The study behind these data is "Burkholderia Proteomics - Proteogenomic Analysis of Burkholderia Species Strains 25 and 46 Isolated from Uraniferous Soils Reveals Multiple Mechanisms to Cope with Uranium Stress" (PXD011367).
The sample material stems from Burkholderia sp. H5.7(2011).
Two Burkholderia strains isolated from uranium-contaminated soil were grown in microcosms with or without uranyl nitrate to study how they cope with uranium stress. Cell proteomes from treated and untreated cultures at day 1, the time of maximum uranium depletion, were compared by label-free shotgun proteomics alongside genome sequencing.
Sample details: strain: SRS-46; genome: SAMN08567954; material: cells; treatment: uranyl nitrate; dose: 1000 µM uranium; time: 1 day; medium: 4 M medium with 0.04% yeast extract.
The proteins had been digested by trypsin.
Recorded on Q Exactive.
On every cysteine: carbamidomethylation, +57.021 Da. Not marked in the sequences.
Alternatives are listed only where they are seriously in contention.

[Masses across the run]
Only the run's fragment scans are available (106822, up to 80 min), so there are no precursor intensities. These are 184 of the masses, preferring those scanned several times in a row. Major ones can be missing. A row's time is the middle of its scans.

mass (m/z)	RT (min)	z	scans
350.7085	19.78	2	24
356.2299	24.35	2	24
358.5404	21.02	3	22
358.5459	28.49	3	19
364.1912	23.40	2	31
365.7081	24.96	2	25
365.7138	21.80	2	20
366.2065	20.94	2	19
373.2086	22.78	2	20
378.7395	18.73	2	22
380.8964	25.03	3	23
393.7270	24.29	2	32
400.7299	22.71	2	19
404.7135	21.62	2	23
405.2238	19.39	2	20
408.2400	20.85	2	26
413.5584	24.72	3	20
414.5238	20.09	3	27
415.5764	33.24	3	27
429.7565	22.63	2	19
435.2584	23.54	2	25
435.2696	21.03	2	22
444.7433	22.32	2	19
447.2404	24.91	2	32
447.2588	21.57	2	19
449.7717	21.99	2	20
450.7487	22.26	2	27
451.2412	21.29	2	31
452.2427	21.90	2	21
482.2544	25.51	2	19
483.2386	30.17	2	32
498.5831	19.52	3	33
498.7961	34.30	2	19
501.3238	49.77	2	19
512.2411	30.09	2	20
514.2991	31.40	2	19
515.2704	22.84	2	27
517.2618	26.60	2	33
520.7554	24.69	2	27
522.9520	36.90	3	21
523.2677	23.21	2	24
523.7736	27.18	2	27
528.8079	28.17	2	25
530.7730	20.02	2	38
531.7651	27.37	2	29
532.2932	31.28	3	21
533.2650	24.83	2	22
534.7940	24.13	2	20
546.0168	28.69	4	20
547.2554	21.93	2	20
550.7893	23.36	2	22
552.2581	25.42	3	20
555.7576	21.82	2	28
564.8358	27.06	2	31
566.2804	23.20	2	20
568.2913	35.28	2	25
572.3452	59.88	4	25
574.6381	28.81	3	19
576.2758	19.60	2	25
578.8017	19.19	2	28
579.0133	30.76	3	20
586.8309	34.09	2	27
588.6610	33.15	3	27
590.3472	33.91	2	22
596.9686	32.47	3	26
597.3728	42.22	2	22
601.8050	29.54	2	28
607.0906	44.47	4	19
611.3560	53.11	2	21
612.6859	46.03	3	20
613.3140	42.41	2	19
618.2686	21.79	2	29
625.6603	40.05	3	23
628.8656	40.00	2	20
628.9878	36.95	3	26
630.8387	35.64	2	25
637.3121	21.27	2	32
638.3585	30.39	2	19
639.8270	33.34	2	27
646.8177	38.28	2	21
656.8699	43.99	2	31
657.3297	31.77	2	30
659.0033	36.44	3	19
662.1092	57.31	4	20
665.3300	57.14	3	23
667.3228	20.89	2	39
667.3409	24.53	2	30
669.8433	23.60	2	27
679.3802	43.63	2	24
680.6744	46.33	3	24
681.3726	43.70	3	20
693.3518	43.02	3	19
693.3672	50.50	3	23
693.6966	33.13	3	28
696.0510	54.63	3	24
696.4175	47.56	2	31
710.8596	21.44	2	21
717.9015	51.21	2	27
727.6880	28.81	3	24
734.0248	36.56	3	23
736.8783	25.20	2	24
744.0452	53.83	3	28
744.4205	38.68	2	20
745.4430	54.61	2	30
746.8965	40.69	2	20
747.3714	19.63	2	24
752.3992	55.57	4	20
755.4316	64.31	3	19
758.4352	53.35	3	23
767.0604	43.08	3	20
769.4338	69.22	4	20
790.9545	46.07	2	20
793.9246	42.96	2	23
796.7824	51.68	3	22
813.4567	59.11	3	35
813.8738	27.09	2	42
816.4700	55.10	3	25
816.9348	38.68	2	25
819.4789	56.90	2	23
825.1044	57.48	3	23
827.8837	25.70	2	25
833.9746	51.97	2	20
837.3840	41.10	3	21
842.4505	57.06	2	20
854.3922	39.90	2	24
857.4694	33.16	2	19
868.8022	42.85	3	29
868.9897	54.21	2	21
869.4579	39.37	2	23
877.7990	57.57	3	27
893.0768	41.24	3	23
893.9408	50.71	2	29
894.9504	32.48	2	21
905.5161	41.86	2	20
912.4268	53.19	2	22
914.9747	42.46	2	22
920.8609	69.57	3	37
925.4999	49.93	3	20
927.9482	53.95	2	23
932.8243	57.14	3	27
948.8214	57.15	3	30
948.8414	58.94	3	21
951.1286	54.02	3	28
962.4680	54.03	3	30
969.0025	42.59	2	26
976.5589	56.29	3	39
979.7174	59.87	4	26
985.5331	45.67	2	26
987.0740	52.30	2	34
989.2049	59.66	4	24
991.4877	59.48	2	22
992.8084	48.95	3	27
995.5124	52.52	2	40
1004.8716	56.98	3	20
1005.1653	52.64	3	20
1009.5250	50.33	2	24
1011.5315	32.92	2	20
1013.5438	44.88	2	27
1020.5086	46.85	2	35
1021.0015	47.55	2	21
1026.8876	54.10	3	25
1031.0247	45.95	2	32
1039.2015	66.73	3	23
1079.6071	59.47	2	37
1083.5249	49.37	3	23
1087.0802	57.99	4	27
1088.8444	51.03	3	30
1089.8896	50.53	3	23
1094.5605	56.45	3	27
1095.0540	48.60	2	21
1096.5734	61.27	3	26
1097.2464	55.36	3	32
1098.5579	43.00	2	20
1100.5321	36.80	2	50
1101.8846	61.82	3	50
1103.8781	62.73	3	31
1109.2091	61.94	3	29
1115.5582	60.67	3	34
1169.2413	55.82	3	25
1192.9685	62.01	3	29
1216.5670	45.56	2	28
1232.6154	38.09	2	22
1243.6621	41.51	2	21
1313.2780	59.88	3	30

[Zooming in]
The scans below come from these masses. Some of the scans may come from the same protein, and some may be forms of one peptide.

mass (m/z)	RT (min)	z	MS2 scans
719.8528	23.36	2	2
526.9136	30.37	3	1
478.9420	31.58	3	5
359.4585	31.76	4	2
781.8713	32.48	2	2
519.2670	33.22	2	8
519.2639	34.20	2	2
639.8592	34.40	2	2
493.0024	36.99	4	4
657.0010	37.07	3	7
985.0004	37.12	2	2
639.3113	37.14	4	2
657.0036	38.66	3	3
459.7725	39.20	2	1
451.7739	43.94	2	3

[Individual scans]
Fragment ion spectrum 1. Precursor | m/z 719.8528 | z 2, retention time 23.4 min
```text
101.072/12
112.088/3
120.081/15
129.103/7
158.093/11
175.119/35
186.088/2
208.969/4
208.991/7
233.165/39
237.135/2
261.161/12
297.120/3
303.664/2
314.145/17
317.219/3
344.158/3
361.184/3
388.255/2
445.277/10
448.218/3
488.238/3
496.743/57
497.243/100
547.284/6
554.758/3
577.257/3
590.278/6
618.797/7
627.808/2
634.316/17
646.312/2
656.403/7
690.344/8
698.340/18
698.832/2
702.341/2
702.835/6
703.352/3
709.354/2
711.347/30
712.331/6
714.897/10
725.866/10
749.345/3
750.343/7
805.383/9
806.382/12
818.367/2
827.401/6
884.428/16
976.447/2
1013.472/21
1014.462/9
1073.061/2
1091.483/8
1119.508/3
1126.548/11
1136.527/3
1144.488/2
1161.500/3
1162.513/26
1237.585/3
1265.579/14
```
Annotated peaks:
y1 +R: 175.119
y3 +GE: 361.184
y6 +TAT: 634.316
y7 +D: 749.345
y9++ +SR: 496.743
y12++ +IAD: 646.312
b2 +FI: 261.161
b7: 805.383
y1-NH3: 158.093
y3-NH3: 344.158
a2: 233.165
imm R-NH3: 112.088
imm F: 120.081
Top hit: FIADSRDTATGER
Confidence in the match: confident, 98%
Not ruled out: nothing close
From: Succinate dehydrogenase iron-sulfur subunit (sdhB, A0A2S8IG54, Burkholderia cepacia)

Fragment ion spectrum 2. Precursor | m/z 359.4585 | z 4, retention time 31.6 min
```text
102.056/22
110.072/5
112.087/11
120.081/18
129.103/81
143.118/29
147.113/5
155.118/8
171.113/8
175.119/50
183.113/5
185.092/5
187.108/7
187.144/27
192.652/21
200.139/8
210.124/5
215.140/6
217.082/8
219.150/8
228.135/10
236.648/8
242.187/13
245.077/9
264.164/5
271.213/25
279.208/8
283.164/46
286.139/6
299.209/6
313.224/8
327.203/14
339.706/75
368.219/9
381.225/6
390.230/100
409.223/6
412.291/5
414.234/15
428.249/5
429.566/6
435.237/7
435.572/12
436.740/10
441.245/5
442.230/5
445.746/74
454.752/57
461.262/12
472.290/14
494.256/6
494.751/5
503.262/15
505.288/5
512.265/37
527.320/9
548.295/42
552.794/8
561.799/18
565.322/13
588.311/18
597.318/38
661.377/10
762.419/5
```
Annotated peaks:
y1 +R: 175.119
y4 +SFR: 565.322
y4++: 283.164
y5++ +L: 339.706
y6++ +T: 390.230
y7++ +E: 454.752
y8++ +D: 512.265
y9++ +V: 561.799
y10++ +A: 597.318
y11+++ +K: 441.245
b2 +LK: 242.187
b3 +A: 313.224
b4 +V: 412.291
b5 +D: 527.320
b5++: 264.164
y3-NH3: 461.262
y4-NH3: 548.295
y6-H2O++: 381.225
y7-H2O++: 445.746
y8-H2O++: 503.262
y10-H2O++: 588.311
int. AV-CO: 143.118
int. AV: 171.113
int. TL-CO: 187.144
int. KA: 200.139
int. TL: 215.140
int. DE-CO: 217.082
int. DE: 245.077
int. AVD: 286.139
int. KAV: 299.209
int. KAVD: 414.234
imm E: 102.056
imm R-NH3: 112.087
imm F: 120.081
Top hit: LKAVDETLSFRR
Confidence in the match: confident, 99%
Not ruled out: nothing close
From: Succinate dehydrogenase iron-sulfur subunit (sdhB, A0A2S8IG54, Burkholderia cepacia)

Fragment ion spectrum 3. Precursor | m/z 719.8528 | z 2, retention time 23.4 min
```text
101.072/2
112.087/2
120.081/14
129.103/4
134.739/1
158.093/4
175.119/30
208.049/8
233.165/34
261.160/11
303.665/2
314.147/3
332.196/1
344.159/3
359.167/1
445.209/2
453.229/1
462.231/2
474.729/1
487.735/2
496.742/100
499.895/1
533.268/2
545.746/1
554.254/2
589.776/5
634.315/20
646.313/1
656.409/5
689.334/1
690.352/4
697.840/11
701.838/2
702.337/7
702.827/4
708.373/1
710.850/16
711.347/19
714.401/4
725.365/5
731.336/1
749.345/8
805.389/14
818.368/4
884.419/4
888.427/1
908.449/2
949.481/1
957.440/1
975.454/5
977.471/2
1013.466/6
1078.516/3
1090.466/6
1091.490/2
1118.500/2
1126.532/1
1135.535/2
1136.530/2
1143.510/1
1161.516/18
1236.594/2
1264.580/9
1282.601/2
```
Same precursor as scan 1 and at about the same time. Shared peaks include that scan's b2, b7, y1, y6, y7, y9++ and y12++.
Annotated peaks:
y1 +R: 175.119
y4 +TGE: 462.231
y5 +A: 533.268
y6 +T: 634.315
y7 +D: 749.345
y8++ +R: 453.229
y9++ +S: 496.742
y10++ +D: 554.254
y11++ +A: 589.776
y12++ +I: 646.313
b2 +FI: 261.160
b3 +A: 332.196
b6 +DSR: 690.352
b7 +D: 805.389
b9 +TA: 977.471
b10 +T: 1078.516
b11 +G: 1135.535
b12 +E: 1264.580
y1-NH3: 158.093
y3-NH3: 344.159
y4-NH3: 445.209
y7-H2O: 731.336
y9-NH3: 975.454
y9-H2O++: 487.735
y10-NH3: 1090.466
y10-NH3++: 545.746
y11-NH3: 1161.516
b8-H2O: 888.427
b11-NH3: 1118.500
a2: 233.165
precursor-H2O++: 710.850
int. DSR: 359.167
imm R-NH3: 112.087
imm F: 120.081
precursor-H2O++ M+1: 711.347
b11 M+1: 1136.530
Top hit: FIADSRDTATGER
Confidence in the match: confident, 99%
Not ruled out: nothing close
From: Succinate dehydrogenase iron-sulfur subunit (sdhB, A0A2S8IG54, Burkholderia cepacia)

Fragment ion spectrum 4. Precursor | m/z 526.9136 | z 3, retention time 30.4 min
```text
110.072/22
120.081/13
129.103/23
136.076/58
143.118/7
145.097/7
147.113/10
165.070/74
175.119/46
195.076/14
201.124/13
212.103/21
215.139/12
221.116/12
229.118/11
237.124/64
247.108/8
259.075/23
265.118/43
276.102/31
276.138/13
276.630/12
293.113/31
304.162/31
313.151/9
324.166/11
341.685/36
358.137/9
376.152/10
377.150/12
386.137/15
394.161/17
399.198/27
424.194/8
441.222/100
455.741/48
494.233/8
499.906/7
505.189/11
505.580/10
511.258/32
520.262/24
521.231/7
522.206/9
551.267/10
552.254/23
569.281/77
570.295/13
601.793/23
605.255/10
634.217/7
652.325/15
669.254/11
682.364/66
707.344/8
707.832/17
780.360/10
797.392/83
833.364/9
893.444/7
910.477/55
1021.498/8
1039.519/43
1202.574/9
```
Annotated peaks:
y1 +R: 175.119
y2 +E: 304.162
y3 +H: 441.222
y3++: 221.116
y4 +Q: 569.281
y5 +L: 682.364
y5++: 341.685
y6 +D: 797.392
y6++: 399.198
y7 +L: 910.477
y7++: 455.741
y8 +E: 1039.519
y8++: 520.262
y9 +Y: 1202.574
y9++: 601.793
y10++ +T: 652.325
b2 +M(+15.99)Q: 276.102
b3 +T: 377.150
b5 +YE: 669.254
y3-NH3: 424.194
y4-H2O: 551.267
y4-NH3: 552.254
y4-H2O++: 276.138
y4-NH3++: 276.630
y6-NH3: 780.360
y7-NH3: 893.444
y8-H2O: 1021.498
y8-H2O++: 511.258
y11-H2O++: 707.344
y11-NH3++: 707.832
b2-CH4SO: 212.103
b2-NH3: 259.075
b3-CH4SO: 313.151
b4-H2O: 522.206
b5-CH4SO: 605.255
b7-CH4SO: 833.364
precursor-CH4SO+++: 505.580
int. LD-CO: 201.124
int. LD: 229.118
int. TY-CO: 237.124
int. TY-H2O: 247.108
int. TY: 265.118
int. YE: 293.113
int. TYE-H2O: 376.152
int. TYE: 394.161
int. DLQH: 494.233
imm H: 110.072
imm Y: 136.076
Top hit: M(+15.99)QTYELDLQHER
Confidence in the match: confident, 99%
Not ruled out: nothing close
From: a variant or close relative of Succinate dehydrogenase iron-sulfur subunit (sdhB, A0A2S8IG54, Burkholderia cepacia)

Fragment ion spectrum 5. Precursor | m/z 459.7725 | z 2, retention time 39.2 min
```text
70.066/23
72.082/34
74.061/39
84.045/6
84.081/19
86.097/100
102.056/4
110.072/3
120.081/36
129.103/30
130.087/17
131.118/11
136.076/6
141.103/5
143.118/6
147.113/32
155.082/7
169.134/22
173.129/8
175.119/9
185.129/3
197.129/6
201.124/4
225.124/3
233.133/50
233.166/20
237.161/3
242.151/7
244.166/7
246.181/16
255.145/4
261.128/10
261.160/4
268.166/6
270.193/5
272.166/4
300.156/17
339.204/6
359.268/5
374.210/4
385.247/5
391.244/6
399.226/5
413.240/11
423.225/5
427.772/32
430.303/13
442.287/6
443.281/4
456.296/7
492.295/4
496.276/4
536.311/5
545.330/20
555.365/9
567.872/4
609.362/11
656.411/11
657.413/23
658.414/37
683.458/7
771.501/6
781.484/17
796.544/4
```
Annotated peaks:
y1 +K: 147.113
y2 +V: 246.181
y3 +L: 359.268
y4 +A: 430.303
y5 +D: 545.330
y6 +L: 658.414
y7 +L: 771.501
b2 +M(+15.99)L: 261.128
b3 +L: 374.210
y1-H2O: 129.103
y1-NH3: 130.087
b2-CH4SO: 197.129
b5-CH4SO: 496.276
b6-CH4SO: 609.362
a2: 233.133
precursor-CH4SO++: 427.772
int. LDA: 300.156
int. DALV: 399.226
int. LLDA: 413.240
imm V: 72.082
imm K-NH3: 84.081
imm L/I: 86.097
Top hit: M(+15.99)LLDALVK
Confidence in the match: confident, 99%
Not ruled out: nothing close
From: Succinate dehydrogenase iron-sulfur subunit (sdhB, A0A2S8IG54, Burkholderia cepacia)

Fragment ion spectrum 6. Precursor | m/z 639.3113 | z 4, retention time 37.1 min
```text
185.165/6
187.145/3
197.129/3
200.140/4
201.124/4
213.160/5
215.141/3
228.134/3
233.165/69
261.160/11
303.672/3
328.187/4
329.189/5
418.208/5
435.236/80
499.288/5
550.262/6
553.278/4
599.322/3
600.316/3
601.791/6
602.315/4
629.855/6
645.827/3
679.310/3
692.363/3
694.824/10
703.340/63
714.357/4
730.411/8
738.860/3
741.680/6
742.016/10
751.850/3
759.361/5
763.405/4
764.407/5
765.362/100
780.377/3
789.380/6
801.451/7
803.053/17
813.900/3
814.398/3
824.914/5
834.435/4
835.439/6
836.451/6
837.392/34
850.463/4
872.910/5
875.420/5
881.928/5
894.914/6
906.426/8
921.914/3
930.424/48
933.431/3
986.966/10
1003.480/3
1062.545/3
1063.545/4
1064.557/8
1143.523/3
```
Annotated peaks:
y3 +PYR: 435.236
y4 +D: 550.262
y5 +E: 679.310
y10++: 645.827
y12++ +GE: 738.860
y13++ +T: 789.380
y15++ +TA: 875.420
y18+++ +SRD: 703.340
y19+++ +D: 741.680
y20+++ +A: 765.362
y21+++ +I: 803.053
b2 +FI: 261.160
b8: 906.426
b15++: 824.914
b16++ +N: 881.928
y3-NH3: 418.208
y13-H2O++: 780.377
b16-H2O++: 872.910
a2: 233.165
int. NL-CO: 200.140
int. NL: 228.134
y19+++ M+1: 742.016
Top hit: FIADSRDTATGERLDNLEDPYR
Confidence in the match: confident, 99%
Not ruled out: nothing close
From: Succinate dehydrogenase iron-sulfur subunit (sdhB, A0A2S8IG54, Burkholderia cepacia)

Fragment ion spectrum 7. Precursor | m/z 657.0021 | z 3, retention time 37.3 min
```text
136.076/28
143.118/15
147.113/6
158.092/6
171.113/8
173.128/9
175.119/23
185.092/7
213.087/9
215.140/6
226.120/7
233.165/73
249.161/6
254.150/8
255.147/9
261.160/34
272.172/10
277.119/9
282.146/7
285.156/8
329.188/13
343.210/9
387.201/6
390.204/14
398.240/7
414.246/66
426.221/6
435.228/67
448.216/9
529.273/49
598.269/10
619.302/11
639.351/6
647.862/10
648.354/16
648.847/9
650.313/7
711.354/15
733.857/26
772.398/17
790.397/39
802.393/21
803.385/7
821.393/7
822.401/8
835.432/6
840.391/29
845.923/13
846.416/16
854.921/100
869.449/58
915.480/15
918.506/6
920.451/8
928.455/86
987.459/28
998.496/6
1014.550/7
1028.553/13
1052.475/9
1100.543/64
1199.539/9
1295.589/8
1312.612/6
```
Annotated peaks: none made
Top hit: unknown

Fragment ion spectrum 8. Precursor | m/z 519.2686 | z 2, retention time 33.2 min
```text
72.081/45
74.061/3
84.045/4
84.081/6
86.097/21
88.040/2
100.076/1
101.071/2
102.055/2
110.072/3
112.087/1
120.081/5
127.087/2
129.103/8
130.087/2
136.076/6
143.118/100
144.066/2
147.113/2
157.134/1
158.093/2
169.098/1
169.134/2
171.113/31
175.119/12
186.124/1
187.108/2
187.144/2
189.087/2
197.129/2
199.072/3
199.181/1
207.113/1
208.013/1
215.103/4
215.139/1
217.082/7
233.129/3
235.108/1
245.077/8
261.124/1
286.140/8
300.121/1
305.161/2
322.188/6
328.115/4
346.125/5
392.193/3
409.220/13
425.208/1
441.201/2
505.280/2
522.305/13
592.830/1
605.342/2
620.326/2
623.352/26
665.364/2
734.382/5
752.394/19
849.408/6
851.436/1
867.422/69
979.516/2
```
Annotated peaks:
y1 +R: 175.119
y2 +F: 322.188
y3 +S: 409.220
y4 +L: 522.305
y5 +T: 623.352
y6 +E: 752.394
y7 +D: 867.422
b2 +AV: 171.113
b3 +D: 286.140
y1-NH3: 158.093
y2-NH3: 305.161
y3-NH3: 392.193
y4-NH3: 505.280
y5-H2O: 605.342
y6-H2O: 734.382
y7-H2O: 849.408
y7-H2O++: 425.208
a2: 143.118
int. VD-CO: 187.108
int. TL-CO: 187.144
int. TL-H2O: 197.129
int. SF-CO: 207.113
int. VD: 215.103
int. TL: 215.139
int. DE-CO: 217.082
int. SF: 235.108
int. DE: 245.077
int. DET-H2O: 328.115
int. DET: 346.125
imm V: 72.081
imm T: 74.061
imm E-H2O: 84.045
imm L/I: 86.097
imm D: 88.040
imm E: 102.055
imm R-NH3: 112.087
imm F: 120.081
Top hit: AVDETLSFR
Confidence in the match: confident, 99%
Not ruled out: nothing close
From: Succinate dehydrogenase iron-sulfur subunit (sdhB, A0A2S8IG54, Burkholderia cepacia)

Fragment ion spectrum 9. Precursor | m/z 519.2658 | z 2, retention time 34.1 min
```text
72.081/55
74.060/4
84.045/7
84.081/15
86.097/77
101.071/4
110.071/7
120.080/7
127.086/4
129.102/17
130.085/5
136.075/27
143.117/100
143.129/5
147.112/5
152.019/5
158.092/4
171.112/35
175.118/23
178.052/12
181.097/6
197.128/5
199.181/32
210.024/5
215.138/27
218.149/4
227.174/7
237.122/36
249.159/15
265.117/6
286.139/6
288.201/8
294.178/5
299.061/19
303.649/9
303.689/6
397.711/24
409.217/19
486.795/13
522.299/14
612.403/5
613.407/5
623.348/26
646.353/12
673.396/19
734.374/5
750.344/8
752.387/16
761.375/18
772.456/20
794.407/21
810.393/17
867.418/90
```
The same precursor as scan 8. Shared peaks include scan 8's b2, b3, y1, y3, y4, y5, y6 and y7.
Annotated peaks:
y1 +R: 175.118
y3 +SF: 409.217
y4 +L: 522.299
y5 +T: 623.348
y6 +E: 752.387
y7 +D: 867.418
b2 +AV: 171.112
b3 +D: 286.139
y1-NH3: 158.092
y6-H2O: 734.374
a2: 143.117
int. TL-H2O: 197.128
int. TL: 215.138
imm V: 72.081
imm T: 74.060
imm E-H2O: 84.045
imm L/I: 86.097
imm F: 120.080
Top hit: AVDETLSFR
Confidence in the match: confident, 99%
Not ruled out: nothing close
From: Succinate dehydrogenase iron-sulfur subunit (sdhB, A0A2S8IG54, Burkholderia cepacia)

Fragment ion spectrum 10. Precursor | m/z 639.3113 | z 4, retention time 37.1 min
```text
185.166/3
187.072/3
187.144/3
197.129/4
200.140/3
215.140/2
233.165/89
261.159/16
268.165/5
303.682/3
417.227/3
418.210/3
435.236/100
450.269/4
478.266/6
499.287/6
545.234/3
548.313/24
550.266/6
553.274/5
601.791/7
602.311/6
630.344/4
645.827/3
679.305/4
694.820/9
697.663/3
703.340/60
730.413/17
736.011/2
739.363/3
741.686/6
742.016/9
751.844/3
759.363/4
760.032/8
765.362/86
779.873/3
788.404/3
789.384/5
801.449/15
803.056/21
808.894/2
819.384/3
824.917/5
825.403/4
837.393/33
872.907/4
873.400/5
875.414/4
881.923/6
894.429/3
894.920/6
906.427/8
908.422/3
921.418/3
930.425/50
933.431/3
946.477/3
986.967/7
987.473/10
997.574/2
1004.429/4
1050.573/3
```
The same precursor as scan 6 and at about the same time. Recurring here: scan 6's y4, y5, y10++, y13++, y18+++, y19+++, y20+++ and y21+++.
Annotated peaks:
y3 +PYR: 435.236
y4 +D: 550.266
y5 +E: 679.305
y10++: 645.827
y13++ +TGE: 789.384
y18+++: 703.340
y19+++ +D: 741.686
y20+++ +A: 765.362
y21+++ +I: 803.056
b2 +FI: 261.159
b8: 906.427
b16++: 881.923
y3-H2O: 417.227
y3-NH3: 418.210
y8-NH3: 1004.429
a2: 233.165
int. AD: 187.072
y19+++ M+1: 742.016
Top hit: FIADSRDTATGERLDNLEDPYR
Confidence in the match: confident, 99%
Not ruled out: nothing close
From: Succinate dehydrogenase iron-sulfur subunit (sdhB, A0A2S8IG54, Burkholderia cepacia)

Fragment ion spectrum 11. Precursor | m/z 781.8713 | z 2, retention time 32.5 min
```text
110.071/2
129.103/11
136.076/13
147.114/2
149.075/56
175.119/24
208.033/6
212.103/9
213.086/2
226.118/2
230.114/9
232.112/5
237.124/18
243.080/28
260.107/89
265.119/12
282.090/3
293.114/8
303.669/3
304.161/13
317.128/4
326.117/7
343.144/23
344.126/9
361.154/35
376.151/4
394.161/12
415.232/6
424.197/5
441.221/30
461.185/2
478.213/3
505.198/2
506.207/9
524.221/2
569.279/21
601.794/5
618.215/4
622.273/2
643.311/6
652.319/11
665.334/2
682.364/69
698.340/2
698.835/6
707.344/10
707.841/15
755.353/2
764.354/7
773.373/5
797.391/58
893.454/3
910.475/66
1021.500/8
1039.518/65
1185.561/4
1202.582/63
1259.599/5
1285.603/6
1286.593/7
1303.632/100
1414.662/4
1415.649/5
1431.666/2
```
Against scan 4, this peptide measures about 15.99 Da lighter. The peaks in common include scan 4's y4, y5, y6, y7, y8, y9, y9++ and y10++. Moved by the same mass: that scan's b2 to 260.107, b3 to 361.154.
Annotated peaks:
y1 +R: 175.119
y2 +E: 304.161
y3 +H: 441.221
y4 +Q: 569.279
y5 +L: 682.364
y6 +D: 797.391
y7 +L: 910.475
y8 +E: 1039.518
y9 +Y: 1202.582
y9++: 601.794
y10 +T: 1303.632
y10++: 652.319
b2 +MQ: 260.107
b3 +T: 361.154
b4 +Y: 524.221
y3-NH3: 424.197
y5-NH3: 665.334
y7-NH3: 893.454
y8-H2O: 1021.500
y9-NH3: 1185.561
y10-NH3: 1286.593
y10-H2O++: 643.311
y11-NH3: 1414.662
y11-H2O++: 707.344
y11-NH3++: 707.841
b2-NH3: 243.080
b3-H2O: 343.144
b3-NH3: 344.126
b4-H2O: 506.207
a2: 232.112
int. QT-H2O: 212.103
int. QT: 230.114
int. TY-CO: 237.124
int. TY: 265.119
int. YE: 293.114
int. TYE-H2O: 376.151
int. TYE: 394.161
imm H: 110.071
imm Y: 136.076
Top hit: MQTYELDLQHER
Confidence in the match: confident, 99%
Not ruled out: nothing close
From: a variant or close relative of Succinate dehydrogenase iron-sulfur subunit (sdhB, A0A2S8IG54, Burkholderia cepacia)

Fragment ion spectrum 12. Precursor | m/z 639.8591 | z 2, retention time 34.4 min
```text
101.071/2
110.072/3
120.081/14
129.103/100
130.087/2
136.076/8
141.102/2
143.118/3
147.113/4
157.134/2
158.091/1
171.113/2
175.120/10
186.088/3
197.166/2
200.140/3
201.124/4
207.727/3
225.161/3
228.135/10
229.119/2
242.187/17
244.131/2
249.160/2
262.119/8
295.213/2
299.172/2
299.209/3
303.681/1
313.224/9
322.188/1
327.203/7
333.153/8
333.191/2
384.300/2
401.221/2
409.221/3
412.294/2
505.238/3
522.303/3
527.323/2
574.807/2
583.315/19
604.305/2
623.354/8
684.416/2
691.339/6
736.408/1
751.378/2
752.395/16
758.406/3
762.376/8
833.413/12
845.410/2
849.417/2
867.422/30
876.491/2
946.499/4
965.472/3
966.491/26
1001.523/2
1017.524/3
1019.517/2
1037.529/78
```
Against scan 2, this peptide measures about 156.10 Da lighter. The peaks in common include scan 2's b2, b3, b4, b5 and y1. Moved by the same mass: that scan's y4 to 409.221 (y3 here).
Annotated peaks:
y1 +R: 175.120
y2 +F: 322.188
y3 +S: 409.221
y4 +L: 522.303
y5 +T: 623.354
y6 +E: 752.395
y7 +D: 867.422
y8 +V: 966.491
y9 +A: 1037.529
y10++ +K: 583.315
b2 +LK: 242.187
b3 +A: 313.224
b4 +V: 412.294
b5 +D: 527.323
y1-NH3: 158.091
y7-H2O: 849.417
y9-H2O: 1019.517
y10-NH3++: 574.807
b2-NH3: 225.161
b3-H2O: 295.213
a4: 384.300
int. AV-CO: 143.118
int. AV: 171.113
int. KA: 200.140
int. LS: 201.124
int. KAV: 299.209
imm F: 120.081
Top hit: LKAVDETLSFR
Confidence in the match: confident, 99%
Not ruled out: nothing close
From: Succinate dehydrogenase iron-sulfur subunit (sdhB, A0A2S8IG54, Burkholderia cepacia)

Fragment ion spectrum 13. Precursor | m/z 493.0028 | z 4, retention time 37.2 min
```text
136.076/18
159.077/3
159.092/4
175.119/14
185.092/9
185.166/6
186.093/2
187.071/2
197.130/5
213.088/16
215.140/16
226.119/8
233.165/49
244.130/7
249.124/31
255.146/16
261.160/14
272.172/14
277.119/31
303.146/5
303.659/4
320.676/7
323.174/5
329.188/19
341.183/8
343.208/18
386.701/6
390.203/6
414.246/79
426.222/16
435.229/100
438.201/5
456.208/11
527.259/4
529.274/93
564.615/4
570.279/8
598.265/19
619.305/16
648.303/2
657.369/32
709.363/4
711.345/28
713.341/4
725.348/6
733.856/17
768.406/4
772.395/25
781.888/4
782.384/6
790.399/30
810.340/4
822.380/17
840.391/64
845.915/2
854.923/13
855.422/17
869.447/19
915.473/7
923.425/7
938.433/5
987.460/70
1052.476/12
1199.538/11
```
Annotated peaks:
y1 +R: 175.119
y2 +P: 272.172
y3 +A: 343.208
y4 +A: 414.246
y5 +D: 529.274
y6 +K: 657.369
y6++: 329.188
y7 +D: 772.395
y7++: 386.701
y8 +P: 869.447
y8++: 435.229
y13++: 790.399
y14++ +E: 854.923
y14+++: 570.279
y15+++ +F: 619.305
b2 +IF: 261.160
b3 +E: 390.203
y2-NH3: 255.146
y6-NH3++: 320.676
y8-H2O++: 426.222
y13-NH3++: 781.888
y14-H2O++: 845.915
b10-NH3++: 648.303
a2: 233.165
int. DA-CO: 159.077
int. PD-CO: 185.092
int. DA: 187.071
int. PD: 213.088
int. DK: 244.130
int. FE-CO: 249.124
int. FE: 277.119
int. PDK: 341.183
int. PDKD: 456.208
imm Y: 136.076
int. PD-CO M+1: 186.093
y13-NH3++ M+1: 782.384
y14++ M+1: 855.422
Top hit: IFEVYRYD(+14.02)PDKDAAPR
Confidence in the match: tentative, 50%
Not ruled out: IFEVYR(+14.02)YDPDKDAAPR, doubtful, 25%
The peaks do not settle the modification site.
From: Succinate dehydrogenase iron-sulfur subunit (sdhB, A0A2S8IG54, Burkholderia cepacia), if the peptide is right

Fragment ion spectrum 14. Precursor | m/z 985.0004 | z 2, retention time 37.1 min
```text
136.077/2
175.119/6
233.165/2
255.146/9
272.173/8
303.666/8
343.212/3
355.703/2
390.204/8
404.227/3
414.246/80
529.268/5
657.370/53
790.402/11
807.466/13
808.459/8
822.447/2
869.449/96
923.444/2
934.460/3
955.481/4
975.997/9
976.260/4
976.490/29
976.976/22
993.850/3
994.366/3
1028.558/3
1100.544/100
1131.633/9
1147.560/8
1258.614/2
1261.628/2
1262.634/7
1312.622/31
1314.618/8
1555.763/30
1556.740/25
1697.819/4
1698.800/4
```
Annotated peaks:
y1 +R: 175.119
y2 +P: 272.173
y3 +A: 343.212
y4 +A: 414.246
y5 +D: 529.268
y6 +K: 657.370
y8 +PD: 869.449
y13++: 790.402
b3 +IFE: 390.204
b6 +VYR(+14.02): 822.447
b8 +YD: 1100.544
b10 +PD: 1312.622
b12 +KD: 1555.763
b14 +AA: 1697.819
y2-NH3: 255.146
a2: 233.165
precursor-H2O++: 975.997
precursor-NH3++: 976.490
imm Y: 136.077
Top hit: IFEVYR(+14.02)YDPDKDAAPR
Confidence in the match: fairly confident, 85%
Not ruled out: nothing close
From: Succinate dehydrogenase iron-sulfur subunit (sdhB, A0A2S8IG54, Burkholderia cepacia)

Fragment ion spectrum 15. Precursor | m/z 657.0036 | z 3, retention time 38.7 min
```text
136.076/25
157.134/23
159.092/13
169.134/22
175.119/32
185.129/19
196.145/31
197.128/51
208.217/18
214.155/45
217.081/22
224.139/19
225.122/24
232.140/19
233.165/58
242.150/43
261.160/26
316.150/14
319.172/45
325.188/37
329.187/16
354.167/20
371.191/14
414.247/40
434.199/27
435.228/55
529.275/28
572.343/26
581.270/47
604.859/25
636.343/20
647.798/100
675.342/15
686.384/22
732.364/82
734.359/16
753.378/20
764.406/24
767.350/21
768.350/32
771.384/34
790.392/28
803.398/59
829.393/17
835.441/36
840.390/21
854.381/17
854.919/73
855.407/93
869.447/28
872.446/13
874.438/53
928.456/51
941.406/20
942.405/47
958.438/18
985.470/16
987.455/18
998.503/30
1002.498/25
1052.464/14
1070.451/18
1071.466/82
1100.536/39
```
Annotated peaks: none made
Top hit: none found

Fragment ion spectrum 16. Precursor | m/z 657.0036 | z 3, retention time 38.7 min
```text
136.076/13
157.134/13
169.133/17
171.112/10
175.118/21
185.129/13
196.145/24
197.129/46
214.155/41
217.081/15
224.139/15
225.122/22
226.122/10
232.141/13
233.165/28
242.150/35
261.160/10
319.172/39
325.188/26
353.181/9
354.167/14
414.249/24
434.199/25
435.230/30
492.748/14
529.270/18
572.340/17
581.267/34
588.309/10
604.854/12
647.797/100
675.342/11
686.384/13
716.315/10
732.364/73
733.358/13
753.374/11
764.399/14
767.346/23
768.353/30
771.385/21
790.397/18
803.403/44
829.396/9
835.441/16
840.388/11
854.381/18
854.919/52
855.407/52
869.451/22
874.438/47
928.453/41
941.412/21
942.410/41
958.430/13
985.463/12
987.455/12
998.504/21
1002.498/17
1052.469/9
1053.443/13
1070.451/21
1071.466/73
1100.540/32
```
The same neutral mass as scan 14, at another charge, but 2 min later. A modification may sit on another residue here, which would move the fragments between the two sites. Recurring here: that scan's b8, y1, y4, y5, y8 and y13++.
Annotated peaks:
y1 +R: 175.118
y4 +AAP: 414.249
y5 +D: 529.270
y8 +PDK: 869.451
y8++: 435.230
y9 +D(+14.02): 998.504
y13++: 790.397
y14++ +E: 854.919
y15++ +F: 928.453
b2 +IF: 261.160
b8: 1100.540
b10-H2O++: 647.797
a2: 233.165
imm Y: 136.076
Top hit: IFEVYRYD(+14.02)PDKDAAPR
Confidence in the match: leaning, 65%
Not ruled out: IFEVYR(+14.02)YDPDKDAAPR, doubtful, 25%
The peaks do not settle the modification site.
From: Succinate dehydrogenase iron-sulfur subunit (sdhB, A0A2S8IG54, Burkholderia cepacia)

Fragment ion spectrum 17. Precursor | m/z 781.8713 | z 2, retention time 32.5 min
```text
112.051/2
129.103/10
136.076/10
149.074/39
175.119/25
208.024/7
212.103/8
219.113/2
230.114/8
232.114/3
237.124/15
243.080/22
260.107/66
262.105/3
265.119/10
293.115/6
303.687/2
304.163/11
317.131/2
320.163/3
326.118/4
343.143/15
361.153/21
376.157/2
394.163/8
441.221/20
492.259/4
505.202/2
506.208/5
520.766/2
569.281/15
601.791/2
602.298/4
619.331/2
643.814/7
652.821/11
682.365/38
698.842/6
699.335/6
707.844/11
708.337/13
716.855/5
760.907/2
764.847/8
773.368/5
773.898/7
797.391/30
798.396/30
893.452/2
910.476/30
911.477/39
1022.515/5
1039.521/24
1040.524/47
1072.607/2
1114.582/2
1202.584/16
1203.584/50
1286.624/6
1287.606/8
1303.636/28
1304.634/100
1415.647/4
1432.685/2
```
The same precursor as scan 11 and at about the same time. Shared peaks include that scan's y4, y5, y6, y7, y8, y9, y9++ and y10.
Annotated peaks:
y1 +R: 175.119
y2 +E: 304.163
y3 +H: 441.221
y4 +Q: 569.281
y5 +L: 682.365
y6 +D: 797.391
y7 +L: 910.476
y8 +E: 1039.521
y9 +Y: 1202.584
y9++: 601.791
y10 +T: 1303.636
b2 +MQ: 260.107
b3 +T: 361.153
y7-NH3: 893.452
b2-NH3: 243.080
b3-H2O: 343.143
b4-H2O: 506.208
a2: 232.114
int. QT-H2O: 212.103
int. QT: 230.114
int. TY-CO: 237.124
int. TY: 265.119
int. YE: 293.115
int. TYE: 394.163
imm Y: 136.076
y6 M+1: 798.396
Top hit: MQTYELDLQHER
Confidence in the match: confident, 99%
Not ruled out: nothing close
From: a variant or close relative of Succinate dehydrogenase iron-sulfur subunit (sdhB, A0A2S8IG54, Burkholderia cepacia)

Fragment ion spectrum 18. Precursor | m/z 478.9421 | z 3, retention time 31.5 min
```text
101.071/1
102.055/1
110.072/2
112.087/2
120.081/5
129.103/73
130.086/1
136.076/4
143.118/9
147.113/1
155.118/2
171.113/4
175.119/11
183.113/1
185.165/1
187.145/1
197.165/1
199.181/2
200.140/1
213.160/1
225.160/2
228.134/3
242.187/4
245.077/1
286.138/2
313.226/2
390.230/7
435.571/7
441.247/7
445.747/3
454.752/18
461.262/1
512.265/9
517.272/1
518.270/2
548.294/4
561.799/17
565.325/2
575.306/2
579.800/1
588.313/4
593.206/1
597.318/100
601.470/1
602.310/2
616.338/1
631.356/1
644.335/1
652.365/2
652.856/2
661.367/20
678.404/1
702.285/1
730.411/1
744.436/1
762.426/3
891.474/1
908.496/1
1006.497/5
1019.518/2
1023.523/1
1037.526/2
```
Same neutral mass as scan 2, in a different charge state and at about the same time. Recurring here: that scan's y1, y4, y6++, y7++, y8++, y9++, y10++ and y11+++.
Annotated peaks:
y1 +R: 175.119
y4 +SFR: 565.325
y5 +L: 678.404
y6++ +T: 390.230
y7 +E: 908.496
y7++: 454.752
y8 +D: 1023.523
y8++: 512.265
y9++ +V: 561.799
y10++ +A: 597.318
y11++ +K: 661.367
y11+++: 441.247
b2 +LK: 242.187
b3 +A: 313.226
y3-NH3: 461.262
y4-NH3: 548.294
y6-NH3: 762.426
y7-NH3: 891.474
y7-H2O++: 445.747
y8-NH3: 1006.497
y10-H2O++: 588.313
y11-H2O++: 652.365
y11-NH3++: 652.856
b2-NH3: 225.160
int. AV-CO: 143.118
int. AV: 171.113
int. KA: 200.140
int. DE: 245.077
int. AVD: 286.138
imm E: 102.055
imm R-NH3: 112.087
imm F: 120.081
Top hit: LKAVDETLSFRR
Confidence in the match: confident, 99%
Not ruled out: nothing close
From: Succinate dehydrogenase iron-sulfur subunit (sdhB, A0A2S8IG54, Burkholderia cepacia)

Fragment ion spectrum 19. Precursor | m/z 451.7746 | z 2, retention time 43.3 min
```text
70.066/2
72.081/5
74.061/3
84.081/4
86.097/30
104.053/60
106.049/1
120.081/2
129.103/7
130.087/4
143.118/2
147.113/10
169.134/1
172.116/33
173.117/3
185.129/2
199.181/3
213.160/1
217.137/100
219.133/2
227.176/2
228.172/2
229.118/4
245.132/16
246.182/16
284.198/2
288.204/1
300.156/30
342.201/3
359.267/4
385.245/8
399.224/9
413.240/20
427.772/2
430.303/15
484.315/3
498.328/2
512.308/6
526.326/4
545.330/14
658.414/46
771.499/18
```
Compared with scan 5, this peptide measures about 16.00 Da lighter. Shared peaks include that scan's y1, y2, y3, y4, y5, y6 and y7. Shifted by that mass: scan 5's b2 to 245.132.
Annotated peaks:
y1 +K: 147.113
y2 +V: 246.182
y3 +L: 359.267
y4 +A: 430.303
y5 +D: 545.330
y6 +L: 658.414
y7 +L: 771.499
b2 +ML: 245.132
y1-H2O: 129.103
y1-NH3: 130.087
y2-H2O: 228.172
a2: 217.137
int. AL: 185.129
int. LL-CO: 199.181
int. LV: 213.160
int. LL: 227.176
int. LD: 229.118
int. ALV: 284.198
int. LDA: 300.156
int. LLD: 342.201
int. DALV: 399.224
int. LLDA: 413.240
imm V: 72.081
imm K-NH3: 84.081
imm L/I: 86.097
imm M: 104.053
Top hit: MLLDALVK
Confidence in the match: confident, 99%
Not ruled out: nothing close
From: Succinate dehydrogenase iron-sulfur subunit (sdhB, A0A2S8IG54, Burkholderia cepacia)

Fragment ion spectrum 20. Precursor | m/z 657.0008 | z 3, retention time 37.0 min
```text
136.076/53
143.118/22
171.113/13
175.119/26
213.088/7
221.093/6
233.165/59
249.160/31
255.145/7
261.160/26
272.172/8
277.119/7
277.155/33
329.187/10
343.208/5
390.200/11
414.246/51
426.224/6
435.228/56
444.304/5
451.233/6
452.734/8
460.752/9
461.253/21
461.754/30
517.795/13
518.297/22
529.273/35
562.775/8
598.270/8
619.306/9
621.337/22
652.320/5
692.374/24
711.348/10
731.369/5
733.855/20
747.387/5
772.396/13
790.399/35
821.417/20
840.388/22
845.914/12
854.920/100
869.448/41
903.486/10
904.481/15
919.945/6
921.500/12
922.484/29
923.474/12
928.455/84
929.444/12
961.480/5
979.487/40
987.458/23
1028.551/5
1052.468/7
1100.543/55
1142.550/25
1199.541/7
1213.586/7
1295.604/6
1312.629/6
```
Annotated peaks: none made
Top hit: unidentified

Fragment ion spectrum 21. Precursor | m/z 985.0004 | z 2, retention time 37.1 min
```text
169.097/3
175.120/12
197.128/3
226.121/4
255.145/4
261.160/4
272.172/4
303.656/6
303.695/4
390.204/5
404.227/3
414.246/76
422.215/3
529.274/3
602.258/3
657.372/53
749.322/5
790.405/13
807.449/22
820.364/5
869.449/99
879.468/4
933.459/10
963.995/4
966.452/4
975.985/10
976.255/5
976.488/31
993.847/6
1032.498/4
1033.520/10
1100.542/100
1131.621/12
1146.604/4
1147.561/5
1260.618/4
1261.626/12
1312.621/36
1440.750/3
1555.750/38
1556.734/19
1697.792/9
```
Same precursor as scan 14 and at about the same time. A modification may sit on another residue here, which would move the fragments between the two sites. Recurring here: scan 14's b12, y1, y2, y4, y5, y6, y8 and y13++.
Annotated peaks:
y1 +R: 175.120
y2 +P: 272.172
y4 +AA: 414.246
y5 +D: 529.274
y6 +K: 657.372
y8 +PD: 869.449
y13++: 790.405
b2 +IF: 261.160
b3 +E: 390.204
b8: 1100.542
b10 +PD: 1312.621
b12 +KD: 1555.750
y2-NH3: 255.145
precursor-H2O++: 975.985
precursor-NH3++: 976.488
int. AP: 169.097
Top hit: IFEVYRYD(+14.02)PDKDAAPR
Confidence in the match: tentative, 55%
Not ruled out: IFEVYR(+14.02)YDPDKDAAPR, doubtful, 35%
The peaks do not settle the modification site.
From: Succinate dehydrogenase iron-sulfur subunit (sdhB, A0A2S8IG54, Burkholderia cepacia)

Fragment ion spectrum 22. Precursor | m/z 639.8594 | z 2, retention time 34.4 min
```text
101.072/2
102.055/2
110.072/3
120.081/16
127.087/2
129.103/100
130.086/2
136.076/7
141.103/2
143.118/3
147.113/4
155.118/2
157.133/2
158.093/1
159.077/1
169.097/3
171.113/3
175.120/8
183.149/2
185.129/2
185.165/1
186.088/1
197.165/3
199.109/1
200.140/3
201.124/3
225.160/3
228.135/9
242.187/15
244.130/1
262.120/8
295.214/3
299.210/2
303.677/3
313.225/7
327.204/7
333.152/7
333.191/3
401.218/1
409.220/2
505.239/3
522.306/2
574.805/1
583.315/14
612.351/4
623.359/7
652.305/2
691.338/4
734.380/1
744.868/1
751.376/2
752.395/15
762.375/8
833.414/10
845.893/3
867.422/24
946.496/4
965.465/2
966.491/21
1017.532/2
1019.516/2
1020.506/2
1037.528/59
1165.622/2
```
Same precursor as scan 12 and at about the same time. Shared peaks include scan 12's y1, y3, y4, y6, y7, y8, y9 and y10++.
Annotated peaks:
y1 +R: 175.120
y3 +SF: 409.220
y4 +L: 522.306
y6 +ET: 752.395
y7 +D: 867.422
y8 +V: 966.491
y9 +A: 1037.528
y10 +K: 1165.622
y10++: 583.315
b2 +LK: 242.187
b3 +A: 313.225
y1-NH3: 158.093
y6-H2O: 734.380
y9-H2O: 1019.516
y9-NH3: 1020.506
y10-NH3++: 574.805
b2-NH3: 225.160
b3-H2O: 295.214
int. AV-CO: 143.118
int. AV: 171.113
int. KA: 200.140
int. LS: 201.124
int. KAV: 299.210
imm E: 102.055
imm F: 120.081
Top hit: LKAVDETLSFR
Confidence in the match: confident, 99%
Not ruled out: nothing close
From: Succinate dehydrogenase iron-sulfur subunit (sdhB, A0A2S8IG54, Burkholderia cepacia)

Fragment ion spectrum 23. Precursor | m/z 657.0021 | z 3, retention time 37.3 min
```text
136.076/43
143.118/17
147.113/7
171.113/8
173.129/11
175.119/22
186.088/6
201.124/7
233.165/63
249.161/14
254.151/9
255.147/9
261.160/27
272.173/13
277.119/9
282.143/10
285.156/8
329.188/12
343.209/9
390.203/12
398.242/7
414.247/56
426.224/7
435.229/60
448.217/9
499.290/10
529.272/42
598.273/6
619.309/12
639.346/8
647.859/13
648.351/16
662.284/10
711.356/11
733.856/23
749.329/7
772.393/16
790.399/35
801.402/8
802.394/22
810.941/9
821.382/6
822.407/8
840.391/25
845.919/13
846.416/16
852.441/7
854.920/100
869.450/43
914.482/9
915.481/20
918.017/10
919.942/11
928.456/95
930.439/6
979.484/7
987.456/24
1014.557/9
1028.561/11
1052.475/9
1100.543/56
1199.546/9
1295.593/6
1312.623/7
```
Annotated peaks:
y1 +R: 175.119
y2 +P: 272.173
y3 +A: 343.209
y4 +A: 414.247
y5 +D: 529.272
y6++ +K: 329.188
y7 +D: 772.393
y8 +P: 869.450
y8++: 435.229
y13++: 790.399
y14++ +E: 854.920
y15++ +F: 928.456
y15+++: 619.309
b2 +IF: 261.160
b3 +E: 390.203
b8: 1100.543
b10 +PD: 1312.623
y2-NH3: 255.147
y8-H2O++: 426.224
y14-H2O++: 845.919
y15-NH3++: 919.942
b10-NH3: 1295.593
a2: 233.165
int. FE: 277.119
imm Y: 136.076
y14-H2O++ M+1: 846.416
Top hit: IFEVYRYD(+14.02)PDKDAAPR
Confidence in the match: tentative, 45%
Not ruled out: IFEVYR(+14.02)YDPDKDAAPR, doubtful, 25%
The peaks do not settle the modification site.
From: Succinate dehydrogenase iron-sulfur subunit (sdhB, A0A2S8IG54, Burkholderia cepacia), if the peptide is right

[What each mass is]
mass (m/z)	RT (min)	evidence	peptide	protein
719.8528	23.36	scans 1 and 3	FIADSRDTATGER	sdhB
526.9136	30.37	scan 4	M(+15.99)QTYELDLQHER	a variant or close relative of sdhB
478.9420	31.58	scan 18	LKAVDETLSFRR	sdhB
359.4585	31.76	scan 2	LKAVDETLSFRR	sdhB
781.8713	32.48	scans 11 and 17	MQTYELDLQHER	a variant or close relative of sdhB
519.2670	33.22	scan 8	AVDETLSFR	sdhB
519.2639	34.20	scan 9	AVDETLSFR	sdhB
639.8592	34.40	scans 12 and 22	LKAVDETLSFR	sdhB
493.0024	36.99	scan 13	IFEVYRYD(+14.02)PDKDAAPR (uncertain)	sdhB, if the peptide is right
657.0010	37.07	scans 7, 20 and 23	IFEVYRYD(+14.02)PDKDAAPR (only a guess)	sdhB, if the peptide is right
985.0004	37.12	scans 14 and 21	IFEVYR(+14.02)YDPDKDAAPR	sdhB
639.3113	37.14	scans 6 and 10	FIADSRDTATGERLDNLEDPYR	sdhB
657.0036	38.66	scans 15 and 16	IFEVYRYD(+14.02)PDKDAAPR (site uncertain)	sdhB
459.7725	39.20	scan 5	M(+15.99)LLDALVK	sdhB
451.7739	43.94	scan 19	MLLDALVK	sdhB

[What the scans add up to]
- Scans 1, 2, 3, 4, 5, 6, 8, 9, 10, 11, 12, 14, 16, 17, 18, 19, 21 and 22: 8 peptides of Succinate dehydrogenase iron-sulfur subunit (sdhB, A0A2S8IG54, Burkholderia cepacia) or of its close relatives. Scans 13 and 23 may belong here too.